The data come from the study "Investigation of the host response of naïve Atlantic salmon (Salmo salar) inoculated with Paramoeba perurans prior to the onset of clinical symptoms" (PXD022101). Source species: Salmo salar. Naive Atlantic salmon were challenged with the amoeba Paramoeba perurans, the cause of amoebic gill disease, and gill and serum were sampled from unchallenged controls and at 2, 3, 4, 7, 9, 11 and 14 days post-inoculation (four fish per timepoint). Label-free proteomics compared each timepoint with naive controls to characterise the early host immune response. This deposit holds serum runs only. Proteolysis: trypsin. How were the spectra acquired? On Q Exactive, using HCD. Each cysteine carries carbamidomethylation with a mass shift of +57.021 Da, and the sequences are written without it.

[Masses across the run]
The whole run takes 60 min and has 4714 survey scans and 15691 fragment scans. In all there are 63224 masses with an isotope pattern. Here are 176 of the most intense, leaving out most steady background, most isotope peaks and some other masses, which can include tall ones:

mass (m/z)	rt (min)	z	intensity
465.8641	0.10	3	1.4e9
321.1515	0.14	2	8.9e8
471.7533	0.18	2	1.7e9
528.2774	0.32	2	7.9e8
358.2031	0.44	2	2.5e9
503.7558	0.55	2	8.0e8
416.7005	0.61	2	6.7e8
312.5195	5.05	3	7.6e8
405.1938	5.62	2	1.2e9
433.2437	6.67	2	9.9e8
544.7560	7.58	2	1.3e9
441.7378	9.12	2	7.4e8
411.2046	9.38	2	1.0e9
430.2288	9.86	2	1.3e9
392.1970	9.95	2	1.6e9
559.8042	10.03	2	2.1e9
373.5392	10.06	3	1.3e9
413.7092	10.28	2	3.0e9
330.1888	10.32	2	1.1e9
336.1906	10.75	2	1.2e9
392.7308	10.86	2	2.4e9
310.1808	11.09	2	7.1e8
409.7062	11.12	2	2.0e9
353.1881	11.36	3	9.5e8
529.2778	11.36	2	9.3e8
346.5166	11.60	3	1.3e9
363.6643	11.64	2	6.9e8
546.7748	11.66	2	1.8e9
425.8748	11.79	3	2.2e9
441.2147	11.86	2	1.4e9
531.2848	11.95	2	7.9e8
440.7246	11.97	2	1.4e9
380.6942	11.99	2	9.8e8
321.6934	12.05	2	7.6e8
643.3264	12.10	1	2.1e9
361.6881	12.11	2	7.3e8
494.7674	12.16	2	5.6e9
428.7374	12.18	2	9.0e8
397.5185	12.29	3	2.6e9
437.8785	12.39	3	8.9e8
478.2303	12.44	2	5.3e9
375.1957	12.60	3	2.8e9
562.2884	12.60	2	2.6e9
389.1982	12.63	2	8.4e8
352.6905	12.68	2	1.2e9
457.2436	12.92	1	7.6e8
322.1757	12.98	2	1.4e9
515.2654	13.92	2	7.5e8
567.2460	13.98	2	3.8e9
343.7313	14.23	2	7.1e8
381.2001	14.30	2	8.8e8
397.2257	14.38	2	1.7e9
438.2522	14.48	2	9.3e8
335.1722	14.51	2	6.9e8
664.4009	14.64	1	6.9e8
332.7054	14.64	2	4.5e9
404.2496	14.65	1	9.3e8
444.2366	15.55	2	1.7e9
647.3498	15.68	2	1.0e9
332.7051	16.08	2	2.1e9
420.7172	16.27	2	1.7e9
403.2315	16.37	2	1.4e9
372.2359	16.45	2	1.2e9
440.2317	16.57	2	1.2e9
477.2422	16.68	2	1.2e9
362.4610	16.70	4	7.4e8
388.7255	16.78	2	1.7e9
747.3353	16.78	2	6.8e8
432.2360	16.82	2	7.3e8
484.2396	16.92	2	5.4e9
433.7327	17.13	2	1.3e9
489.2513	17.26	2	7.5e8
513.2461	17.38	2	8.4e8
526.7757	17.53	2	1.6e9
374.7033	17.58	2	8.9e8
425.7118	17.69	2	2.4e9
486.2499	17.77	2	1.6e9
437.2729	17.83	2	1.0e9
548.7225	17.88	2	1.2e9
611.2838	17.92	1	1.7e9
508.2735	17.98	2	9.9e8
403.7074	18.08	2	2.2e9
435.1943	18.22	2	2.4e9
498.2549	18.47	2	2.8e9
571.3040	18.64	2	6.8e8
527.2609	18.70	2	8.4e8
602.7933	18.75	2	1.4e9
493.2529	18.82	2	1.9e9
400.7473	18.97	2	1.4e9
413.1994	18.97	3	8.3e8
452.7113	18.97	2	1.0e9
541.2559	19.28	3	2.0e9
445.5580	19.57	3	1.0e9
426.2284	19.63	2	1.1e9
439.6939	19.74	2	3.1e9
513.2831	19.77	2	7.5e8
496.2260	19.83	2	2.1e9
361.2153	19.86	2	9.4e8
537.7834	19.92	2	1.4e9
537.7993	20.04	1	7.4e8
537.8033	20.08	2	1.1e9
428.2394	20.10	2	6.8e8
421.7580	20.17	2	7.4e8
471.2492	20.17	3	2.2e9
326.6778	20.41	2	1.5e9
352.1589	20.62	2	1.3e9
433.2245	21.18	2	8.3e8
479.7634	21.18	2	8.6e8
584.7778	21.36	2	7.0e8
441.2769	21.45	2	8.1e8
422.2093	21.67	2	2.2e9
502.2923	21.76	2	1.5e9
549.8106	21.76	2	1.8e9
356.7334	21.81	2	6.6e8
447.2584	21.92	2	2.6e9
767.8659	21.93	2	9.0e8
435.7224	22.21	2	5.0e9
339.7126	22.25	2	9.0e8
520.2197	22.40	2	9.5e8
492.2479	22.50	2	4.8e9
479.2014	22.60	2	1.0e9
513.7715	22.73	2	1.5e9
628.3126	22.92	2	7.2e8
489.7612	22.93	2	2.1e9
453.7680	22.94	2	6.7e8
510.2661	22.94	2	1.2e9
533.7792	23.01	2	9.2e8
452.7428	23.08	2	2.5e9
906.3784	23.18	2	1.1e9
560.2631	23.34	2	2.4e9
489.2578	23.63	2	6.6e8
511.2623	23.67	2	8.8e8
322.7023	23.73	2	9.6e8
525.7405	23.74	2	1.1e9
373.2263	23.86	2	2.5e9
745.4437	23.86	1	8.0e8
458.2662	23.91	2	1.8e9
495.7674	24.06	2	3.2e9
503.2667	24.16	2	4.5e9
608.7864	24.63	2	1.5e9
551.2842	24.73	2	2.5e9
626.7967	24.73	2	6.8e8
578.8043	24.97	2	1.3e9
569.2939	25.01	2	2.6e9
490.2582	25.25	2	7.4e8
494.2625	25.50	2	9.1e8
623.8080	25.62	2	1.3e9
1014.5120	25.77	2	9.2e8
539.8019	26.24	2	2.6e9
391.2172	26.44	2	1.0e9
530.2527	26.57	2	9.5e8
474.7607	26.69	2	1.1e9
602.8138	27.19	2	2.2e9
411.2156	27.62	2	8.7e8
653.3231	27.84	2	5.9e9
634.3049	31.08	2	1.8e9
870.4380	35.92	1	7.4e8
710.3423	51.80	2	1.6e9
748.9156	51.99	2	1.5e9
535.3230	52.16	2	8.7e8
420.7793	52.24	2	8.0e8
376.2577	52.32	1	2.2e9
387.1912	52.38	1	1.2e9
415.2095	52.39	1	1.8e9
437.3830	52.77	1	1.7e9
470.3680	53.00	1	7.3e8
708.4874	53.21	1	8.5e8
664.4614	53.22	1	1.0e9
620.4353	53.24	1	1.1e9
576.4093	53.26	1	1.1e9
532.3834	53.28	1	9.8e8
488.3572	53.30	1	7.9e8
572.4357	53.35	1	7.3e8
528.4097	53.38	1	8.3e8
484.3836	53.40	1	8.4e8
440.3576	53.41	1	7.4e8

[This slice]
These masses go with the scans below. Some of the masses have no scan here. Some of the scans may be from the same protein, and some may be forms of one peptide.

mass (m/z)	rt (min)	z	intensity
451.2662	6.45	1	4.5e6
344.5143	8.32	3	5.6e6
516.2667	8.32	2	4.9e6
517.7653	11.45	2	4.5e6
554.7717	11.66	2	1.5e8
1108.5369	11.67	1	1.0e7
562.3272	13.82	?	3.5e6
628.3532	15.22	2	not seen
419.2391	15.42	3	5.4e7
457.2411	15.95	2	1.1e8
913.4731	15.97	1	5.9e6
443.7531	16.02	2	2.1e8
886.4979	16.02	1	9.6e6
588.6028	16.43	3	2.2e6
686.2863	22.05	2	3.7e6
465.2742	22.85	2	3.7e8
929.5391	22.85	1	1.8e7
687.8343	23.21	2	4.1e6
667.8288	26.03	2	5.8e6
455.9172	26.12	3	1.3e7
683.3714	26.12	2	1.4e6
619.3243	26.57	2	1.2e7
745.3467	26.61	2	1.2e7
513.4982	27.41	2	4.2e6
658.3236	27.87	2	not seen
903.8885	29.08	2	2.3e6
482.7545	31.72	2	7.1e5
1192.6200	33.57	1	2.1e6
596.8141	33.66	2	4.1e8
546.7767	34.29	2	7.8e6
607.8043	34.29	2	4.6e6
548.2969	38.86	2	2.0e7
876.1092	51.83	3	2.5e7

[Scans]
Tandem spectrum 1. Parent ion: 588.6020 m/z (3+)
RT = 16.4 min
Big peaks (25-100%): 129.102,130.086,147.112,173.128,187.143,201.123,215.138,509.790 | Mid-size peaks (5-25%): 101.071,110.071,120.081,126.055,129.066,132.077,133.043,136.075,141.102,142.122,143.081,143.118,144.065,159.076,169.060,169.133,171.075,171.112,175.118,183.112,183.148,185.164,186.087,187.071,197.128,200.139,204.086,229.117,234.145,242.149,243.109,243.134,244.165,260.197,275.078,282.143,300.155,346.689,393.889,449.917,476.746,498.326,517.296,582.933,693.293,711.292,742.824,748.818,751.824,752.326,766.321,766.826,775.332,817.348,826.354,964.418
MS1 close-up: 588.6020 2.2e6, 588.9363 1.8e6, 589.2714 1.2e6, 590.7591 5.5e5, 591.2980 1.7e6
Possible sequences: unidentified

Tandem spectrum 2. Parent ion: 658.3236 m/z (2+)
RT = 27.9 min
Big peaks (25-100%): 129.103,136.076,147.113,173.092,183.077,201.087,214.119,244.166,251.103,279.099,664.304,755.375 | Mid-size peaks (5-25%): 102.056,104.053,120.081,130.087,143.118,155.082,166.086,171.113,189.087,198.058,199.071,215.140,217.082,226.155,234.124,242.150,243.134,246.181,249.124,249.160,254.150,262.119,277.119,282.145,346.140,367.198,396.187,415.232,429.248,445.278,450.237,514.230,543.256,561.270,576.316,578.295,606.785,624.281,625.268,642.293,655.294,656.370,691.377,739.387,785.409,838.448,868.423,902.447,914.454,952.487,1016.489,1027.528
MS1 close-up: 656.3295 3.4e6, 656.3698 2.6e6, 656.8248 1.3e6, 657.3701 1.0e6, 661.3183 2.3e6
Possible sequences:
1. EAVNFIQM[+15.9949]GYK (confidence 99%)
Protein: LOW QUALITY PROTEIN: complement C3 (LOC106586139, A0A1S3PMF1)
Annotated peaks: 201.087 b2, 173.092 a2, 147.113 y1, 214.119 internal-VN, 755.375 y6, 129.103 y1-H2O, 136.076 Imm-Y, 183.077 b2-H2O, 543.256 b5-H2O, 642.293 y5, 104.053 Imm-M, 691.377 y6-CH4SO, 130.087 y1-NH3, 952.487 y8-CH4SO, 902.447 y7, 282.145 b3-H2O, 838.448 y7-CH4SO, 625.268 y5-NH3, 1016.489 y8, 367.198 y3, 514.230 y4, 561.270 b5, 450.237 y4-CH4SO, 120.081 Imm-F, 102.056 a1, 234.124 internal-NF-CO, 262.119 internal-NF, 396.187 b4-H2O, 578.295 y5-CH4SO, 242.150 internal-IQ
Likely interfering peptide: VAMM[+15.9949]EYMAQVK [z=2] - 171.113 b2, 246.181 y2, 445.278 y4, 576.316 y5, 739.387 y6, 868.423 y7

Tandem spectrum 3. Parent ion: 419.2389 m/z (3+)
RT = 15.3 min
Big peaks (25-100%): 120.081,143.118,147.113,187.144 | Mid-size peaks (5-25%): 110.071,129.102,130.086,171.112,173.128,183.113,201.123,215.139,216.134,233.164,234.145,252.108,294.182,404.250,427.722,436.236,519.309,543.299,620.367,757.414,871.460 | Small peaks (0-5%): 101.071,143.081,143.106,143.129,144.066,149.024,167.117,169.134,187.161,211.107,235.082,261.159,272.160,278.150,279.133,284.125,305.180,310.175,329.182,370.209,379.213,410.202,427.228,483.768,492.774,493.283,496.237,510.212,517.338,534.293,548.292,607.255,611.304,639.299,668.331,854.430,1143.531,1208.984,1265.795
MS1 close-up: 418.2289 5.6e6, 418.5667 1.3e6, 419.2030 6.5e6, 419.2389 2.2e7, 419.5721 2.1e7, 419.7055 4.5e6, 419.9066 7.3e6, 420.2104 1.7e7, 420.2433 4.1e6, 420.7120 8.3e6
Possible sequences:
1. AVTINHTTLASK (confidence 99%)
Protein: LOW QUALITY PROTEIN: complement C3 (LOC106586139, A0A1S3PMF1)
Annotated peaks: 143.118 a2, 187.144 internal-TI-CO, 147.113 y1, 171.112 b2, 129.102 y1-H2O, 234.145 y2, 130.086 y1-NH3, 201.123 y4-NH3++, 436.236 y8++, 620.367 y6, 215.139 internal-TI, 543.299 y10++, 110.071 Imm-H, 871.460 y8, 216.134 y2-H2O, 757.414 y7, 252.108 internal-NH, 427.722 y8-NH3++, 519.309 y5, 379.213 y7++, 305.180 y3, 427.228 y8-H2O++, 492.774 y9++, 370.209 y7-H2O++, 534.293 y10-H2O++, 483.768 y9-H2O++, 854.430 y8-NH3, 272.160 b3, 329.182 internal-TIN

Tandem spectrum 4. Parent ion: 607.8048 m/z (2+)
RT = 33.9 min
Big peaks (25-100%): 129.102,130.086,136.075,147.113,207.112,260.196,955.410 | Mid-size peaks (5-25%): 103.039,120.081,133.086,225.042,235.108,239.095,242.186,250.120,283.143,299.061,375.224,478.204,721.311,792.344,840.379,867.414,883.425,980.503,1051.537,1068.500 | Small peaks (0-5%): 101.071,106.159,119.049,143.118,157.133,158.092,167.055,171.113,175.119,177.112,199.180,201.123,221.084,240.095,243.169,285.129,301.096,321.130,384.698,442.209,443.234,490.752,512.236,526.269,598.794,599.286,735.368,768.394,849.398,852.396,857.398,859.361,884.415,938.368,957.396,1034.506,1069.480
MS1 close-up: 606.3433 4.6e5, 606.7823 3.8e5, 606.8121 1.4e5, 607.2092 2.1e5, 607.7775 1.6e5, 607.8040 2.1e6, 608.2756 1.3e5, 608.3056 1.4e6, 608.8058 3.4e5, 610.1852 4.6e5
Possible sequences:
1. YALNQIDDIK plus a sodium ion in place of a proton (+21.982 Da), site not determined (confidence 90%)
Protein: Alpha-2-HS-glycoprotein 2 (ahsg2, A0A1S3R078)
Annotated peaks: 955.410 b8, 147.113 y1, 260.196 y2, 136.075 Imm-Y, 129.102 y1-H2O, 130.086 y1-NH3, 207.112 a2, 235.108 b2, 840.379 b7, 980.503 y8, 242.186 y2-H2O, 1068.500 b9, 867.414 y7, 1051.537 y9, 375.224 y3, 598.794 precursor-H2O++, 490.752 y8++, 599.286 precursor-NH3++, 526.269 y9++, 243.169 y2-NH3, 512.236 y4, 1034.506 y9-NH3, 101.071 Imm-Q, 849.398 y7-H2O, 735.368 y6-H2O

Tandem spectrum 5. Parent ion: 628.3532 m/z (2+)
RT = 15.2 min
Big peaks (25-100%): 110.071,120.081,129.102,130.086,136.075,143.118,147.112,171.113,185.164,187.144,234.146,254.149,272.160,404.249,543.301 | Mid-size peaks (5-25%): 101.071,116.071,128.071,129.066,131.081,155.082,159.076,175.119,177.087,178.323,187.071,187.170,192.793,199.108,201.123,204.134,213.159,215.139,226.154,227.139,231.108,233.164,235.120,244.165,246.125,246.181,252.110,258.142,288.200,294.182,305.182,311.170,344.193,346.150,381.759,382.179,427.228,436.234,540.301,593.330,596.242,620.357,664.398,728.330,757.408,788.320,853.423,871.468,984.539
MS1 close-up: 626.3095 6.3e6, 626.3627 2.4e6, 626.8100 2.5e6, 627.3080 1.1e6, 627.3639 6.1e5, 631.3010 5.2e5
Same neutral mass as scan 3, in a different charge state and at about the same time. Recurring here: that scan's b3, y1, y2, y3, y6, y8, y8++ and y10++.
Possible sequences:
1. AVTINHTTLASK (confidence 99%)
Protein: LOW QUALITY PROTEIN: complement C3 (LOC106586139, A0A1S3PMF1)
Annotated peaks: 143.118 a2, 171.113 b2, 129.102 y1-H2O, 147.112 y1, 272.160 b3, 234.146 y2, 254.149 b3-H2O, 130.086 y1-NH3, 110.071 Imm-H, 543.301 y10++, 187.144 internal-TI-CO, 244.165 a3, 159.076 internal-AS, 436.234 y8++, 305.182 y3, 620.357 y6, 871.468 y8, 201.123 internal-VT, 252.110 internal-NH, 215.139 internal-TI, 427.228 y8-H2O++, 984.539 y9, 131.081 internal-AS-CO

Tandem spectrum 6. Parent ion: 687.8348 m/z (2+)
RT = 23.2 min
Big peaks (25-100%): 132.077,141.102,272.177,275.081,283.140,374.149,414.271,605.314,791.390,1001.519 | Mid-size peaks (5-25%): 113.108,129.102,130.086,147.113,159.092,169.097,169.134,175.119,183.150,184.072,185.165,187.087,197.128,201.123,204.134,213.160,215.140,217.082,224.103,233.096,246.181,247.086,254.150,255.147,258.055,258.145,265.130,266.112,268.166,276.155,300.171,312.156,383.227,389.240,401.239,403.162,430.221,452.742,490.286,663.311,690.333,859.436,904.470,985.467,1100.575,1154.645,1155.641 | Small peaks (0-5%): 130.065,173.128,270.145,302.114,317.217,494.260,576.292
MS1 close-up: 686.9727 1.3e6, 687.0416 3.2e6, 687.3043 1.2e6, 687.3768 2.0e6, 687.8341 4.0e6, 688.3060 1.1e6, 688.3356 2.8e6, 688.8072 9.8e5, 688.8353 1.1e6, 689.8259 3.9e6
Possible sequences:
1. NCVPLTNAMAQR (confidence 99%)
Protein: Alpha-2-HS-glycoprotein 2 (ahsg2, A0A1S3R078)
Annotated peaks: 1001.519 y9, 275.081 b2, 791.390 y7, 374.149 b3, 452.742 y8++, 258.055 b2-NH3, 904.470 y8, 247.086 a2, 175.119 y1, 1100.575 y10, 690.333 y6, 576.292 y5

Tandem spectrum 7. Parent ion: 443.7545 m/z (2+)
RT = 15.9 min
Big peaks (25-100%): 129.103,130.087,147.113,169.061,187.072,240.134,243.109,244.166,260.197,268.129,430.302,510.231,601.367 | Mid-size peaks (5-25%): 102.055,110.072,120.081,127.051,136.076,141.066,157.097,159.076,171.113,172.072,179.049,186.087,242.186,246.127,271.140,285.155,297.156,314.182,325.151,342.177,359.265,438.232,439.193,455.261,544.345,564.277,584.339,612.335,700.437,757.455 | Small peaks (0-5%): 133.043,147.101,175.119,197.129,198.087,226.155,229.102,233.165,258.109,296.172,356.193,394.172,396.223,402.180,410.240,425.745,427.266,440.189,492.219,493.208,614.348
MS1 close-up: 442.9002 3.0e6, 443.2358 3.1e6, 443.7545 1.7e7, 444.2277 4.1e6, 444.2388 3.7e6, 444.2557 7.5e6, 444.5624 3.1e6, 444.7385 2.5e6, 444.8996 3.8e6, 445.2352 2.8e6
Possible sequences:
1. EGVGNAVLK (confidence 99%)
Protein: LOW QUALITY PROTEIN: complement C3 (LOC106586139, A0A1S3PMF1)
Annotated peaks: 601.367 y6, 147.113 y1, 260.197 y2, 129.103 y1-H2O, 510.231 b6-H2O, 169.061 b2-H2O, 130.087 y1-NH3, 243.109 internal-GNA, 268.129 b3-H2O, 187.072 b2, 430.302 y4, 342.177 internal-VGNA, 359.265 y3, 325.151 b4-H2O, 544.345 y5, 102.055 a1, 172.072 internal-GN, 242.186 y2-H2O, 285.155 internal-NAV, 584.339 y6-NH3, 439.193 b5-H2O, 700.437 y7, 157.097 internal-GV, 159.076 a2, 271.140 internal-VGN, 757.455 y8, 171.113 internal-AV, 186.087 internal-NA

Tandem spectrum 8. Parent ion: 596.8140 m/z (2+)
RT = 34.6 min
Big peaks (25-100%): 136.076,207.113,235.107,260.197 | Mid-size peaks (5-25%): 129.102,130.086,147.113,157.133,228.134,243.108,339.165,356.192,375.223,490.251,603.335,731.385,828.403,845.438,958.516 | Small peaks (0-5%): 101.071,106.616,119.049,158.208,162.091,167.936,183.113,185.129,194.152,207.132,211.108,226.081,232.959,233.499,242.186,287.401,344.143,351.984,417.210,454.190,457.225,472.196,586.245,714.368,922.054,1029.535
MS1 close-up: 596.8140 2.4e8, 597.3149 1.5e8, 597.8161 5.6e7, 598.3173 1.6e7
Against scan 4, the neutral mass is about 21.98 Da lighter. The peaks in common include scan 4's b2, y1, y2 and y3. Shifted by that mass: that scan's y4 to 490.251, y7 to 845.438, y8 to 958.516.
Possible sequences:
1. YALNQIDDIK (confidence 99%)
Protein: Alpha-2-HS-glycoprotein 2 (ahsg2, A0A1S3R078)
Annotated peaks: 136.076 Imm-Y, 207.113 a2, 235.107 b2, 260.197 y2, 845.438 y7, 147.113 y1, 958.516 y8, 243.108 internal-NQ, 490.251 y4, 129.102 y1-H2O, 603.335 y5, 731.385 y6, 356.192 internal-LNQ, 375.223 y3, 157.133 internal-AL-CO, 130.086 y1-NH3, 228.134 internal-LN, 828.403 y7-NH3, 714.368 y6-NH3, 344.143 internal-IDD, 185.129 internal-AL, 101.071 Imm-Q, 242.186 y2-H2O

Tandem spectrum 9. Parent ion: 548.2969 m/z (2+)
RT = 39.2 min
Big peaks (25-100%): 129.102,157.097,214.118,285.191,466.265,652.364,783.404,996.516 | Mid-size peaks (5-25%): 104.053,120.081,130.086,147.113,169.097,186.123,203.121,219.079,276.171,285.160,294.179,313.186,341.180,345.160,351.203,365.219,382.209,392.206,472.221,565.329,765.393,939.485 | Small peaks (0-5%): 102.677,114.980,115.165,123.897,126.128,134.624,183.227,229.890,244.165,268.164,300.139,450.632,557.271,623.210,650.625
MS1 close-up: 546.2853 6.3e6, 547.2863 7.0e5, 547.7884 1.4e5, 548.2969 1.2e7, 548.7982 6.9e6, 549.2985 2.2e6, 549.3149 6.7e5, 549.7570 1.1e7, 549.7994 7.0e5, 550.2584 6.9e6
Possible sequences:
1. VGGVMSVTAFK (confidence 99%)
Protein: Alpha-2-HS-glycoprotein 2 (ahsg2, A0A1S3R078)
Annotated peaks: 214.118 b3, 129.102 a2, 285.191 a4, 783.404 y7, 157.097 b2, 996.516 y10, 652.364 y6, 466.265 y4, 294.179 y2, 365.219 y3, 186.123 a3, 939.485 y9, 104.053 Imm-M, 147.113 y1, 313.186 b4, 120.081 Imm-F, 565.329 y5, 130.086 y1-NH3, 276.171 y2-H2O, 392.206 y7++, 219.079 internal-MS, 765.393 y7-H2O, 345.160 internal-GGVM

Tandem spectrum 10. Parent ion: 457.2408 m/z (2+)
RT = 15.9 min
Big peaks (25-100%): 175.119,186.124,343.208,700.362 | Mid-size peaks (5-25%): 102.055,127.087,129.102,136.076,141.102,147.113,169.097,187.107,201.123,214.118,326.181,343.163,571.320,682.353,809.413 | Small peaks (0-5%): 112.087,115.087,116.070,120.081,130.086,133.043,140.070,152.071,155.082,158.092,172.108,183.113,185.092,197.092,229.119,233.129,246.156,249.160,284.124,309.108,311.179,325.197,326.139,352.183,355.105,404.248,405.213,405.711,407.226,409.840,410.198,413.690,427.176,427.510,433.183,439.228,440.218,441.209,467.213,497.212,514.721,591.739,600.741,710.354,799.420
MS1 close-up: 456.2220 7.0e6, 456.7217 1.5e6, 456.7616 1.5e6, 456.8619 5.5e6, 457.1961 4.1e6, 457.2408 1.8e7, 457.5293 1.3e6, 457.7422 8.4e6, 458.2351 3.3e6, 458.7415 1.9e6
Possible sequences:
1. NVELDPAR (confidence 99%)
Protein: LOW QUALITY PROTEIN: complement C3 (LOC106586139, A0A1S3PMF1)
Annotated peaks: 186.124 a2, 343.208 y3, 700.362 y6, 175.119 y1, 169.097 internal-PA, 214.118 b2, 141.102 internal-PA-CO, 571.320 y5, 326.181 y3-NH3, 682.353 y6-H2O, 343.163 b3, 102.055 Imm-E, 201.123 internal-VE-CO, 197.092 b2-NH3, 325.197 y3-H2O, 229.119 internal-VE, 158.092 y1-NH3, 284.124 internal-DPA, 112.087 Imm-R-NH3, 246.156 y2, 441.209 y4-NH3

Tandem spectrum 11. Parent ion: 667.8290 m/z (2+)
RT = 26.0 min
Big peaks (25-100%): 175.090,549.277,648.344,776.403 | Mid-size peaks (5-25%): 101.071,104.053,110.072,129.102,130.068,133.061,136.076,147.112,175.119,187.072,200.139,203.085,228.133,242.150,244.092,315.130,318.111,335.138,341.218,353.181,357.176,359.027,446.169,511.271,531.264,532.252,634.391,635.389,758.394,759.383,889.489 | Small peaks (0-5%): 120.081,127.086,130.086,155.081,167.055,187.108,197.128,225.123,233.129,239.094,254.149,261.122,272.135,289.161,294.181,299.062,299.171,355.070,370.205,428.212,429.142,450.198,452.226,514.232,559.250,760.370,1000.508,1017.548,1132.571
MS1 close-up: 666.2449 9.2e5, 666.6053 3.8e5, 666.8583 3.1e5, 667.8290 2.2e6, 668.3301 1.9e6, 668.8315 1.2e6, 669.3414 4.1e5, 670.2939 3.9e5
Possible sequences:
1. MADQLQVPYNR (confidence 99%)
Protein: Multiple inositol polyphosphate phosphatase 1 (LOC106578953, A0A1S3NE73)
Annotated peaks: 549.277 y4, 776.403 y6, 648.344 y5, 175.090 a2, 203.085 b2, 244.092 internal-DQ, 104.053 Imm-M, 318.111 b3, 889.489 y7, 175.119 y1, 315.130 internal-ADQ, 446.169 b4, 532.252 y4-NH3, 101.071 Imm-Q, 200.139 internal-QV-CO, 759.383 y6-NH3, 242.150 internal-QL, 228.133 internal-QV, 136.076 Imm-Y, 357.176 internal-DQL, 341.218 internal-LQV, 531.264 y4-H2O, 187.072 internal-AD, 1017.548 y8, 1132.571 y9, 370.205 internal-QLQ, 272.135 y2-NH3, 559.250 b5, 428.212 internal-ADQL, 197.128 internal-VP, 233.129 internal-PY-CO, 429.142 b4-NH3, 452.226 y3, 261.122 internal-PY, 289.161 y2

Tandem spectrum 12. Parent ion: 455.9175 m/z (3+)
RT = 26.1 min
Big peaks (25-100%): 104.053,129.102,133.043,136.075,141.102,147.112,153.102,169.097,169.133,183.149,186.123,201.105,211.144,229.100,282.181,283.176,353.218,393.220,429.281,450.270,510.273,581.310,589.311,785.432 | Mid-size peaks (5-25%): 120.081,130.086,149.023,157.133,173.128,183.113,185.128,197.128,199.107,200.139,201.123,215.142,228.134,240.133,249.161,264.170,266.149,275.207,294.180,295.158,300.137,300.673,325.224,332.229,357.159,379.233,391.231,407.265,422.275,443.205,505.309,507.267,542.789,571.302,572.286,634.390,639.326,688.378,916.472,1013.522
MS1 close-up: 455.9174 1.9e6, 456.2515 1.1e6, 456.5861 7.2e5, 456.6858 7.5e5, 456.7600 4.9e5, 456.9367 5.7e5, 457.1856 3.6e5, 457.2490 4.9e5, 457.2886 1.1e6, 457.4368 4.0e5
Possible sequences:
1. APLAPMPVCPGKK (confidence 98%)
Protein: Alpha-2-HS-glycoprotein 2 (ahsg2, A0A1S3R078)
Annotated peaks: 785.432 y7, 429.281 y4, 129.102 y1-H2O, 141.102 a2, 169.097 b2, 282.181 b3, 393.220 y7++, 201.105 internal-PM-CO, 104.053 Imm-M, 589.311 y5, 133.043 Imm-C(cam), 581.310 b6, 283.176 internal-PGK, 510.273 internal-PLAPM, 353.218 b4, 211.144 internal-PL, 229.100 internal-PM, 183.149 internal-PL-CO, 169.133 internal-PV-CO, 147.112 y1, 186.123 internal-GK, 450.270 b5, 379.233 internal-PLAP, 130.086 y1-NH3, 507.267 y9++, 357.159 internal-PVC, 197.128 internal-PV, 688.378 y6, 332.229 y3, 572.286 y5-NH3, 264.170 b3-H2O, 422.275 a5, 443.205 internal-CPGK, 215.142 y4++, 157.133 internal-LA-CO, 325.224 a4, 300.137 internal-APM, 275.207 y2, 1013.522 y9, 295.158 y5++, 916.472 y8, 542.789 y10++, 639.326 internal-PVCPGK, 185.128 internal-LA

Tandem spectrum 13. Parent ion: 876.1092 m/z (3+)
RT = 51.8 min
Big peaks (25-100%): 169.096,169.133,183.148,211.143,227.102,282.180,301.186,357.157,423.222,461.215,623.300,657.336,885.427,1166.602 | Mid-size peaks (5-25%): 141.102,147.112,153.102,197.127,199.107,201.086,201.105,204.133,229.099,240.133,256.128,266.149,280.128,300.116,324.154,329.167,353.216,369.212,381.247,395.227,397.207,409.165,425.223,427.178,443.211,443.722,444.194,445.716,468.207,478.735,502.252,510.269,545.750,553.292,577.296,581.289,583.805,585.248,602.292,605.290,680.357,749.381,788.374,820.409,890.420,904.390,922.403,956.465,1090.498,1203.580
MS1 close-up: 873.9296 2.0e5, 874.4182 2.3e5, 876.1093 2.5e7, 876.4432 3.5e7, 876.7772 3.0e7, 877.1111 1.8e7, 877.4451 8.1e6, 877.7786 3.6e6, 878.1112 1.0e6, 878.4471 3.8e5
Possible sequences:
1. EAPEPVPDSPAIVSAPLAPMPVCPGK (confidence 99%)
Protein: Alpha-2-HS-glycoprotein 2 (ahsg2, A0A1S3R078)
Annotated peaks: 885.427 y8, 282.180 internal-PAI, 657.336 y6, 301.186 y3, 423.222 internal-PEPV, 1166.602 y11, 461.215 y4, 623.300 b6, 357.157 internal-PVC, 956.465 y9, 1090.498 b11, 581.289 internal-PDSPAI, 324.154 internal-PEP, 585.248 internal-PMPVC, 605.290 b6-H2O, 468.207 internal-PDSPA, 280.128 b3-H2O, 583.805 y11++, 204.133 y2, 300.116 internal-PDS, 427.178 b4, 1203.580 b12, 409.165 b4-H2O, 329.167 y6++, 256.128 internal-SPA, 478.735 y9++, 425.223 internal-PMPV, 381.247 internal-PAIV, 369.212 internal-SPAI, 353.216 internal-APLA, 201.086 b2, 788.374 y7, 510.269 internal-PLAPM, 147.112 y1, 922.403 b9

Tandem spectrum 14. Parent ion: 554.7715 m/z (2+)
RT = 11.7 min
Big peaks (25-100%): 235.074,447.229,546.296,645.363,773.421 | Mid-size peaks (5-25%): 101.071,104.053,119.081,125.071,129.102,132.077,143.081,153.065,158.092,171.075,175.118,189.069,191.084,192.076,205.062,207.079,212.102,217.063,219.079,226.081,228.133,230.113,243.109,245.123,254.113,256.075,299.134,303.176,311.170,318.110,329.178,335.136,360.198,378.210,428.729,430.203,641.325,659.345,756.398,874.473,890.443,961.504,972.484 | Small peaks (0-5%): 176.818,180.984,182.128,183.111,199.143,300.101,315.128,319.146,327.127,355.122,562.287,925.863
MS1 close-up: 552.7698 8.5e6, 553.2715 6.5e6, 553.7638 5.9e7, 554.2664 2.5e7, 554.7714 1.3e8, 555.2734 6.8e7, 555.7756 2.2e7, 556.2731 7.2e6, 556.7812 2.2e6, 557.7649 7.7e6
Possible sequences:
1. M[+15.9949]STQVVSGGAR (confidence 99%)
Protein: Alpha-2-HS-glycoprotein 2 (ahsg2, A0A1S3R078)
Annotated peaks: 546.296 y6, 447.229 y5, 645.363 y7, 235.074 b2, 773.421 y8, 874.473 y9, 360.198 y4, 230.113 internal-TQ, 212.102 internal-TQ-H2O, 217.063 b2-H2O, 175.118 y1, 171.075 b2-CH4SO, 207.079 a2, 101.071 Imm-Q, 318.110 b3-H2O, 104.053 Imm-M, 311.170 internal-TQV-H2O, 430.203 y5-NH3, 428.729 y9-H2O++, 329.178 internal-TQV, 756.398 y8-NH3, 378.210 y8-H2O++, 158.092 y1-NH3, 228.133 internal-QV, 961.504 y10, 303.176 y3, 199.143 internal-VV

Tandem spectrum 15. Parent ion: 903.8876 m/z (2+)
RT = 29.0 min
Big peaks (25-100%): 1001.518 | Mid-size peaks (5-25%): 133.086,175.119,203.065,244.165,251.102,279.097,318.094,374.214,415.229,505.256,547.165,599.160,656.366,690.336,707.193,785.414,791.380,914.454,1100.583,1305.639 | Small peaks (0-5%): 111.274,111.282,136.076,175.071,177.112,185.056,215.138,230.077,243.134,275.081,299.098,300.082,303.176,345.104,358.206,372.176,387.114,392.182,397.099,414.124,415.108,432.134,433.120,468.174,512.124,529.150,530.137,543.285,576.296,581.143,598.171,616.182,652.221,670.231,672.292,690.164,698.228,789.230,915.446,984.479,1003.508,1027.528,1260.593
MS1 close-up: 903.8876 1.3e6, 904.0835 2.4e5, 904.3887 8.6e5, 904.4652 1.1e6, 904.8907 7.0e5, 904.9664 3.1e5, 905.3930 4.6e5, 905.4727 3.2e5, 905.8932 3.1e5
Against scan 6, the neutral mass is about 432.11 Da heavier. The peaks in common include that scan's y1, y5, y6, y7, y9 and y10. Shifted by that mass: that scan's b2 to 707.193 (b6 here).
Possible sequences:
1. DSDDNCVPLTNAMAQR (confidence 99%)
Protein: Alpha-2-HS-glycoprotein 2 (ahsg2, A0A1S3R078)
Annotated peaks: 1001.518 y9, 547.165 b5, 707.193 b6, 374.214 y3, 1100.583 y10, 690.336 y6, 791.380 y7, 505.256 y4, 318.094 b3, 175.119 y1, 203.065 b2, 275.081 internal-NC, 576.296 y5, 185.056 b2-H2O, 415.108 b4-H2O, 300.082 b3-H2O, 175.071 a2, 432.134 internal-SDDN, 303.176 y2, 984.479 y9-NH3, 230.077 internal-DN, 433.120 b4, 529.150 b5-H2O, 530.137 b5-NH3, 215.138 internal-LT, 345.104 internal-DDN, 789.230 b7-NH3, 690.164 b6-NH3

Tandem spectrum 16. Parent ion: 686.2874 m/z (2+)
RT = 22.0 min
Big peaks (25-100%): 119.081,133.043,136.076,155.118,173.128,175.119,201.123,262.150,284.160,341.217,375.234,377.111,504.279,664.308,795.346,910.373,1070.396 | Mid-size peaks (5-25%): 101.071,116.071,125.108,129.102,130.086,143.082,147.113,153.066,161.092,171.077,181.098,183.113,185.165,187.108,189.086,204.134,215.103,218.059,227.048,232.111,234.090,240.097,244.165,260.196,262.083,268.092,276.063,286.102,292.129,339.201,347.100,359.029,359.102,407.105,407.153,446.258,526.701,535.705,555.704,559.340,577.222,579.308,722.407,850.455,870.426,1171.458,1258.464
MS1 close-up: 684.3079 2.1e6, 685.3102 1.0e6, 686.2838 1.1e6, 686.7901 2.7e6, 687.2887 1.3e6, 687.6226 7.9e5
Possible sequences:
1. LSTCDMCEISR (confidence 99%)
Protein: AMP deaminase (ampd1, B5DFU7)
Annotated peaks: 910.373 y7, 262.150 y2, 664.308 y5, 795.346 y6, 173.128 a2, 201.123 b2, 1070.396 y8, 133.043 Imm-C(cam), 375.234 y3, 504.279 y4, 175.119 y1, 377.111 internal-TCD, 284.160 b3-H2O, 183.113 b2-H2O, 171.077 internal-ST-H2O, 1171.458 y9, 276.063 internal-CD, 161.092 internal-ST-CO, 262.083 internal-TC, 189.086 internal-ST, 535.705 y8++, 407.105 internal-CDM, 577.222 b5, 526.701 y8-H2O++, 359.102 internal-TCD-H2O, 234.090 internal-TC-CO

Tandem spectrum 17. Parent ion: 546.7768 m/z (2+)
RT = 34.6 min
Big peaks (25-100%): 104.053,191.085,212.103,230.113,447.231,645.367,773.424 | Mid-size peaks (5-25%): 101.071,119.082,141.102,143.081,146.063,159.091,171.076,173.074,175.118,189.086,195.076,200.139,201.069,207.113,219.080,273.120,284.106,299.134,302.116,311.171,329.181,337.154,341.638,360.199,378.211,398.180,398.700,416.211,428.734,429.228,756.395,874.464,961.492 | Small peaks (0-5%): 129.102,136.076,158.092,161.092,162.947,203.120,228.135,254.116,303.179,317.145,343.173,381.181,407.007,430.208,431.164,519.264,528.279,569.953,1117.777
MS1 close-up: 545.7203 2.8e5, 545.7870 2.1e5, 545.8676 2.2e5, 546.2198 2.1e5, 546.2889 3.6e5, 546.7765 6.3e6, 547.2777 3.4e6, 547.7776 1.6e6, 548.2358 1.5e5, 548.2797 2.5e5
Against scan 14, this peptide measures about 15.99 Da lighter. Shared peaks include that scan's y1, y3, y4, y5, y7, y8 and y9. Shifted by that mass: that scan's b2 to 219.080.
Possible sequences:
1. MSTQVVSGGAR (confidence 99%)
Protein: Alpha-2-HS-glycoprotein 2 (ahsg2, A0A1S3R078)
Annotated peaks: 645.367 y7, 447.231 y5, 230.113 internal-TQ, 104.053 Imm-M, 773.424 y8, 191.085 a2, 212.103 internal-TQ-H2O, 360.199 y4, 219.080 b2, 302.116 b3-H2O, 378.211 y8-H2O++, 428.734 y9-H2O++, 175.118 y1, 101.071 Imm-Q, 874.464 y9, 756.395 y8-NH3, 311.171 internal-TQV-H2O, 171.076 internal-ST-H2O, 329.181 internal-TQV, 273.120 internal-SGGA, 201.069 b2-H2O, 200.139 internal-QV-CO, 189.086 internal-ST, 299.134 internal-STQ-H2O, 416.211 internal-STQV, 228.135 internal-QV, 317.145 internal-STQ, 158.092 y1-NH3, 430.208 y5-NH3, 343.173 y4-NH3, 161.092 internal-ST-CO, 431.164 b4-NH3, 303.179 y3

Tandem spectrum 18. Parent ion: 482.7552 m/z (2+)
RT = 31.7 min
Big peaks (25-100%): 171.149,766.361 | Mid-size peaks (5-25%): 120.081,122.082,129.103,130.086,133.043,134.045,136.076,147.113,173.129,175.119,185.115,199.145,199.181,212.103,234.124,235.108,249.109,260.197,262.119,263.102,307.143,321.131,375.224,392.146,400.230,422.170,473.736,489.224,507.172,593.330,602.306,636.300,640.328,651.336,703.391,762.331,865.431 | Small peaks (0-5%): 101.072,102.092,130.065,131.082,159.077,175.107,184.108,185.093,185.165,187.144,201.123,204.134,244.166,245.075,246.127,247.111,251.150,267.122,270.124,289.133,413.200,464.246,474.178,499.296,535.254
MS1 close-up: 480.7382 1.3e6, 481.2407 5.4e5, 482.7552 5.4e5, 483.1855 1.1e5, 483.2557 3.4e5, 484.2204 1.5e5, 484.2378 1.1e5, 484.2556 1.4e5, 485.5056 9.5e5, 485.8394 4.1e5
Possible sequences:
1. VVDFEDLK (confidence 90%)
Protein: LOW QUALITY PROTEIN: complement C3 (LOC106586139, A0A1S3PMF1)
Annotated peaks: 171.149 a2, 766.361 y6, 147.113 y1, 129.103 y1-H2O, 260.197 y2, 120.081 Imm-F, 199.145 b2, 263.102 internal-DF, 130.086 y1-NH3, 507.172 internal-DFED, 651.336 y5, 235.108 internal-DF-CO, 375.224 y3, 392.146 internal-DFE, 865.431 y7, 245.075 internal-ED

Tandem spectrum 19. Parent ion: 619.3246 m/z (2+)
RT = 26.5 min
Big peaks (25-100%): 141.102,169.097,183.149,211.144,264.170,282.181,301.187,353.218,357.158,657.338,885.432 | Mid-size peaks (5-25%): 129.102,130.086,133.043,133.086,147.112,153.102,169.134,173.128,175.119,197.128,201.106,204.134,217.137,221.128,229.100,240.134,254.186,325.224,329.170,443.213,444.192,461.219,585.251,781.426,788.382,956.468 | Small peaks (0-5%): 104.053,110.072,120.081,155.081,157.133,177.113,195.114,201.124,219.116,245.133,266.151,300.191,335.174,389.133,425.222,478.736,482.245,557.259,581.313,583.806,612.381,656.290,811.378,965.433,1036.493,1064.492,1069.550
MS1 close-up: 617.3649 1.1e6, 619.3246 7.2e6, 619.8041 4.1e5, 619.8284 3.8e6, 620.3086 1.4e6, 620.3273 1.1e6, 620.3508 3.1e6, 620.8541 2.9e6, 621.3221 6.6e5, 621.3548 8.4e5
Relative to scan 12, this peptide measures about 128.10 Da lighter. The peaks in common include that scan's b2, b3, b4, b6 and y1. Shifted by that mass, divided by the ion's charge: scan 12's y3 to 204.134 (y2 here), y4 to 301.187 (y3 here), y5 to 461.219 (y4 here), y7 to 657.338 (y6 here), y7++ to 329.170 (y6++ here).
Possible sequences:
1. APLAPMPVCPGK (confidence 99%)
Protein: Alpha-2-HS-glycoprotein 2 (ahsg2, A0A1S3R078)
Annotated peaks: 282.181 b3, 169.097 b2, 885.432 y8, 657.338 y6, 353.218 b4, 141.102 a2, 183.149 internal-PL-CO, 264.170 b3-H2O, 301.187 y3, 211.144 internal-PL, 357.158 internal-PVC, 325.224 a4, 461.219 y4, 585.251 internal-PMPVC, 201.106 internal-PM-CO, 956.468 y9, 229.100 internal-PM, 129.102 y1-H2O, 204.134 y2, 147.112 y1, 329.170 y6++, 197.128 internal-PV, 254.186 a3, 169.134 internal-PV-CO, 130.086 y1-NH3, 444.192 y4-NH3, 133.043 Imm-C(cam), 788.382 y7, 1069.550 y10, 425.222 internal-PMPV, 581.313 b6, 104.053 Imm-M, 155.081 internal-PG, 583.806 y11++, 478.736 y9++

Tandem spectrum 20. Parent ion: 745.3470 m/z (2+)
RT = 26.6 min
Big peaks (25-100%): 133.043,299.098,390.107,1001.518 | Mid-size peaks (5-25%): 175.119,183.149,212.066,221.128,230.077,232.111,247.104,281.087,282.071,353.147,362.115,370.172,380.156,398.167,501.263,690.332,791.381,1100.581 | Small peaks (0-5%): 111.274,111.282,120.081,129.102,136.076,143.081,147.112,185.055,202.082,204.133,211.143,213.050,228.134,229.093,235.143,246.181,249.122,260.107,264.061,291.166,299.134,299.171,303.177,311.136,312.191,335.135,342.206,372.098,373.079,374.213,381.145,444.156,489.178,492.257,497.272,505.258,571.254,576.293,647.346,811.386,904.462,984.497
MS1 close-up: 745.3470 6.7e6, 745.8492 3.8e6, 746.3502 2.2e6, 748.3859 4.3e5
Relative to scan 6, this peptide measures about 115.02 Da heavier. Shared peaks include that scan's y1, y5, y6, y7, y8, y9 and y10. Moved by the same mass: that scan's b2 to 390.107 (b3 here), b3 to 489.178 (b4 here).
Possible sequences:
1. DNCVPLTNAMAQR (confidence 99%)
Protein: Alpha-2-HS-glycoprotein 2 (ahsg2, A0A1S3R078)
Annotated peaks: 1001.518 y9, 390.107 b3, 133.043 Imm-C(cam), 230.077 b2, 791.381 y7, 232.111 internal-CV-CO, 175.119 y1, 501.263 y9++, 183.149 internal-PL-CO, 212.066 b2-H2O, 690.332 y6, 1100.581 y10, 362.115 a3, 505.258 y4, 374.213 y3, 373.079 b3-NH3, 260.107 internal-CV, 492.257 y9-H2O++, 984.497 y9-NH3, 211.143 internal-PL, 213.050 b2-NH3, 904.462 y8, 576.293 y5, 372.098 b3-H2O, 497.272 internal-PLTNA, 303.177 y2, 202.082 a2, 312.191 internal-PLT, 489.178 b4

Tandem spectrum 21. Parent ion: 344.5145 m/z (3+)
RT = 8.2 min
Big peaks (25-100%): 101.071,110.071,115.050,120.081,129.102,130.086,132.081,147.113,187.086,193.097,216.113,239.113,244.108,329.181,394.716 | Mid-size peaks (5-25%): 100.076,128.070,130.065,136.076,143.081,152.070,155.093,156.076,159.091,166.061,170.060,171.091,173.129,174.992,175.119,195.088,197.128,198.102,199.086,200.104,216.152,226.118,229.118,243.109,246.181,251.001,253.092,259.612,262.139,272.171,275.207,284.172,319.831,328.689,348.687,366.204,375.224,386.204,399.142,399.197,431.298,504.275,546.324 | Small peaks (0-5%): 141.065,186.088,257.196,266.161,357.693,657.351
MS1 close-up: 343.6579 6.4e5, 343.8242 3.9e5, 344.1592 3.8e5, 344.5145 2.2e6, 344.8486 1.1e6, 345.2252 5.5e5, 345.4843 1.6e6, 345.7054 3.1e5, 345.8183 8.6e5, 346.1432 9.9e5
Possible sequences:
1. GWGGQDGVKK (confidence 99%)
Protein: LOW QUALITY PROTEIN: complement C3 (LOC106586139, A0A1S3PMF1)
Annotated peaks: 129.102 y1-H2O, 216.113 a2, 147.113 y1, 130.086 y1-NH3, 394.716 y8++, 329.181 y6-NH3++, 101.071 Imm-Q, 244.108 b2, 431.298 y4, 546.324 y5, 275.207 y2, 366.204 y7++, 159.091 Imm-W, 386.204 y8-NH3++, 328.689 y6-H2O++, 216.152 y4++, 243.109 internal-GGQ, 657.351 y6-NH3, 257.196 y2-H2O, 357.693 y7-NH3++

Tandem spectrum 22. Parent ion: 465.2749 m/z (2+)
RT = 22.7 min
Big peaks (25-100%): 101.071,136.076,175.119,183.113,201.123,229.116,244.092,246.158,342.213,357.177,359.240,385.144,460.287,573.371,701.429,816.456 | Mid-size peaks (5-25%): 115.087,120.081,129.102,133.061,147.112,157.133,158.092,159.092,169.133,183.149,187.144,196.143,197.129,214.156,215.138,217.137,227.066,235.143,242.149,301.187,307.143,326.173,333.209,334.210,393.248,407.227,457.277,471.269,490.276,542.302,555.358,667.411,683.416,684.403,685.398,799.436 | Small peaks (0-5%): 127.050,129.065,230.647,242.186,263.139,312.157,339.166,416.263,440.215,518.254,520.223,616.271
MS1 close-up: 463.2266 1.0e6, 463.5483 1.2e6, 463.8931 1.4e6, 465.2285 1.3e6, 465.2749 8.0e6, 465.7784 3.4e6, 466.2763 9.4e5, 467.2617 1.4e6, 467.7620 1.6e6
Possible sequences:
1. IDQLTLAR (confidence 99%)
Protein: LOW QUALITY PROTEIN: complement C3 (LOC106586139, A0A1S3PMF1)
Annotated peaks: 460.287 y4, 816.456 y7, 573.371 y5, 701.429 y6, 342.213 y3-NH3, 175.119 y1, 101.071 Imm-Q, 201.123 a2, 229.116 b2, 359.240 y3, 244.092 internal-DQ, 246.158 y2, 357.177 b3, 215.138 internal-LT, 158.092 y1-NH3, 799.436 y7-NH3, 197.129 internal-LT-H2O, 187.144 internal-LT-CO, 683.416 y6-H2O, 214.156 internal-QL-CO, 555.358 y5-H2O, 242.149 internal-QL, 230.647 y4++, 339.166 b3-H2O

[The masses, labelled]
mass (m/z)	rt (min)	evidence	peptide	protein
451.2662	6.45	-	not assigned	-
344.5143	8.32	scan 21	GWGGQDGVKK	LOW QUALITY PROTEIN: complement C3 (A0A1S3PMF1)
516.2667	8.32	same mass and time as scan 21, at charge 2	GWGGQDGVKK	LOW QUALITY PROTEIN: complement C3 (A0A1S3PMF1)
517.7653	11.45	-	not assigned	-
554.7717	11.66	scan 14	M[+15.9949]STQVVSGGAR	ahsg2
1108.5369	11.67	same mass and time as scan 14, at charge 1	M[+15.9949]STQVVSGGAR	ahsg2
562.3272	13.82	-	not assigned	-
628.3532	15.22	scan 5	AVTINHTTLASK	LOW QUALITY PROTEIN: complement C3 (A0A1S3PMF1)
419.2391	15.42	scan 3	AVTINHTTLASK	LOW QUALITY PROTEIN: complement C3 (A0A1S3PMF1)
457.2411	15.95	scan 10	NVELDPAR	LOW QUALITY PROTEIN: complement C3 (A0A1S3PMF1)
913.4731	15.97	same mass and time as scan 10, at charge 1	NVELDPAR	LOW QUALITY PROTEIN: complement C3 (A0A1S3PMF1)
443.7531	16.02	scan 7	EGVGNAVLK	LOW QUALITY PROTEIN: complement C3 (A0A1S3PMF1)
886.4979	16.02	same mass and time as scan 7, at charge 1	EGVGNAVLK	LOW QUALITY PROTEIN: complement C3 (A0A1S3PMF1)
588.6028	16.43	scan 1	not assigned	-
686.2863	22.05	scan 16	LSTCDMCEISR	ampd1
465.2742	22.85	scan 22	IDQLTLAR	LOW QUALITY PROTEIN: complement C3 (A0A1S3PMF1)
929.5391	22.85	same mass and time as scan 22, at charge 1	IDQLTLAR	LOW QUALITY PROTEIN: complement C3 (A0A1S3PMF1)
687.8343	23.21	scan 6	NCVPLTNAMAQR	ahsg2
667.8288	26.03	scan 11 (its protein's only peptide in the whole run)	MADQLQVPYNR	Multiple inositol polyphosphate phosphatase 1 (A0A1S3NE73) (rests on one peptide)
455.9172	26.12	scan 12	APLAPMPVCPGKK	ahsg2
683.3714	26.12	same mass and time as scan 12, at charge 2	APLAPMPVCPGKK	ahsg2
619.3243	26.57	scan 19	APLAPMPVCPGK	ahsg2
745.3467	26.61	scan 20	DNCVPLTNAMAQR	ahsg2
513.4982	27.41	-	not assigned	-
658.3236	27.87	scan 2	EAVNFIQM[+15.9949]GYK	LOW QUALITY PROTEIN: complement C3 (A0A1S3PMF1)
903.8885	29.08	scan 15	DSDDNCVPLTNAMAQR	ahsg2
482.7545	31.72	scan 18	VVDFEDLK	LOW QUALITY PROTEIN: complement C3 (A0A1S3PMF1)
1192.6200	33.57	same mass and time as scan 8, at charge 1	YALNQIDDIK	ahsg2
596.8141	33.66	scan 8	YALNQIDDIK	ahsg2
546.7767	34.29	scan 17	MSTQVVSGGAR	ahsg2
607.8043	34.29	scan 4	YALNQIDDIK + a sodium ion in place of a proton (+21.982 Da) (site open)	ahsg2
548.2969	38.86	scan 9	VGGVMSVTAFK	ahsg2
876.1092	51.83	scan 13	EAPEPVPDSPAIVSAPLAPMPVCPGK	ahsg2

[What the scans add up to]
- Scans 2, 3, 5, 7, 10, 18, 21 and 22: 7 peptides of LOW QUALITY PROTEIN: complement C3 (LOC106586139, A0A1S3PMF1). These scans cover residues 293-301, 663-674, 729-736, 906-915, 932-939, 1030-1040 and 1398-1405 of its 1649 residues.
- Scans 4, 6, 8, 9, 12, 13, 14, 15, 17, 19 and 20: 9 peptides of Alpha-2-HS-glycoprotein 2 (ahsg2, A0A1S3R078). These scans cover residues 57-66, 120-130, 184-194, 210-225 and 349-375 of its 378 residues.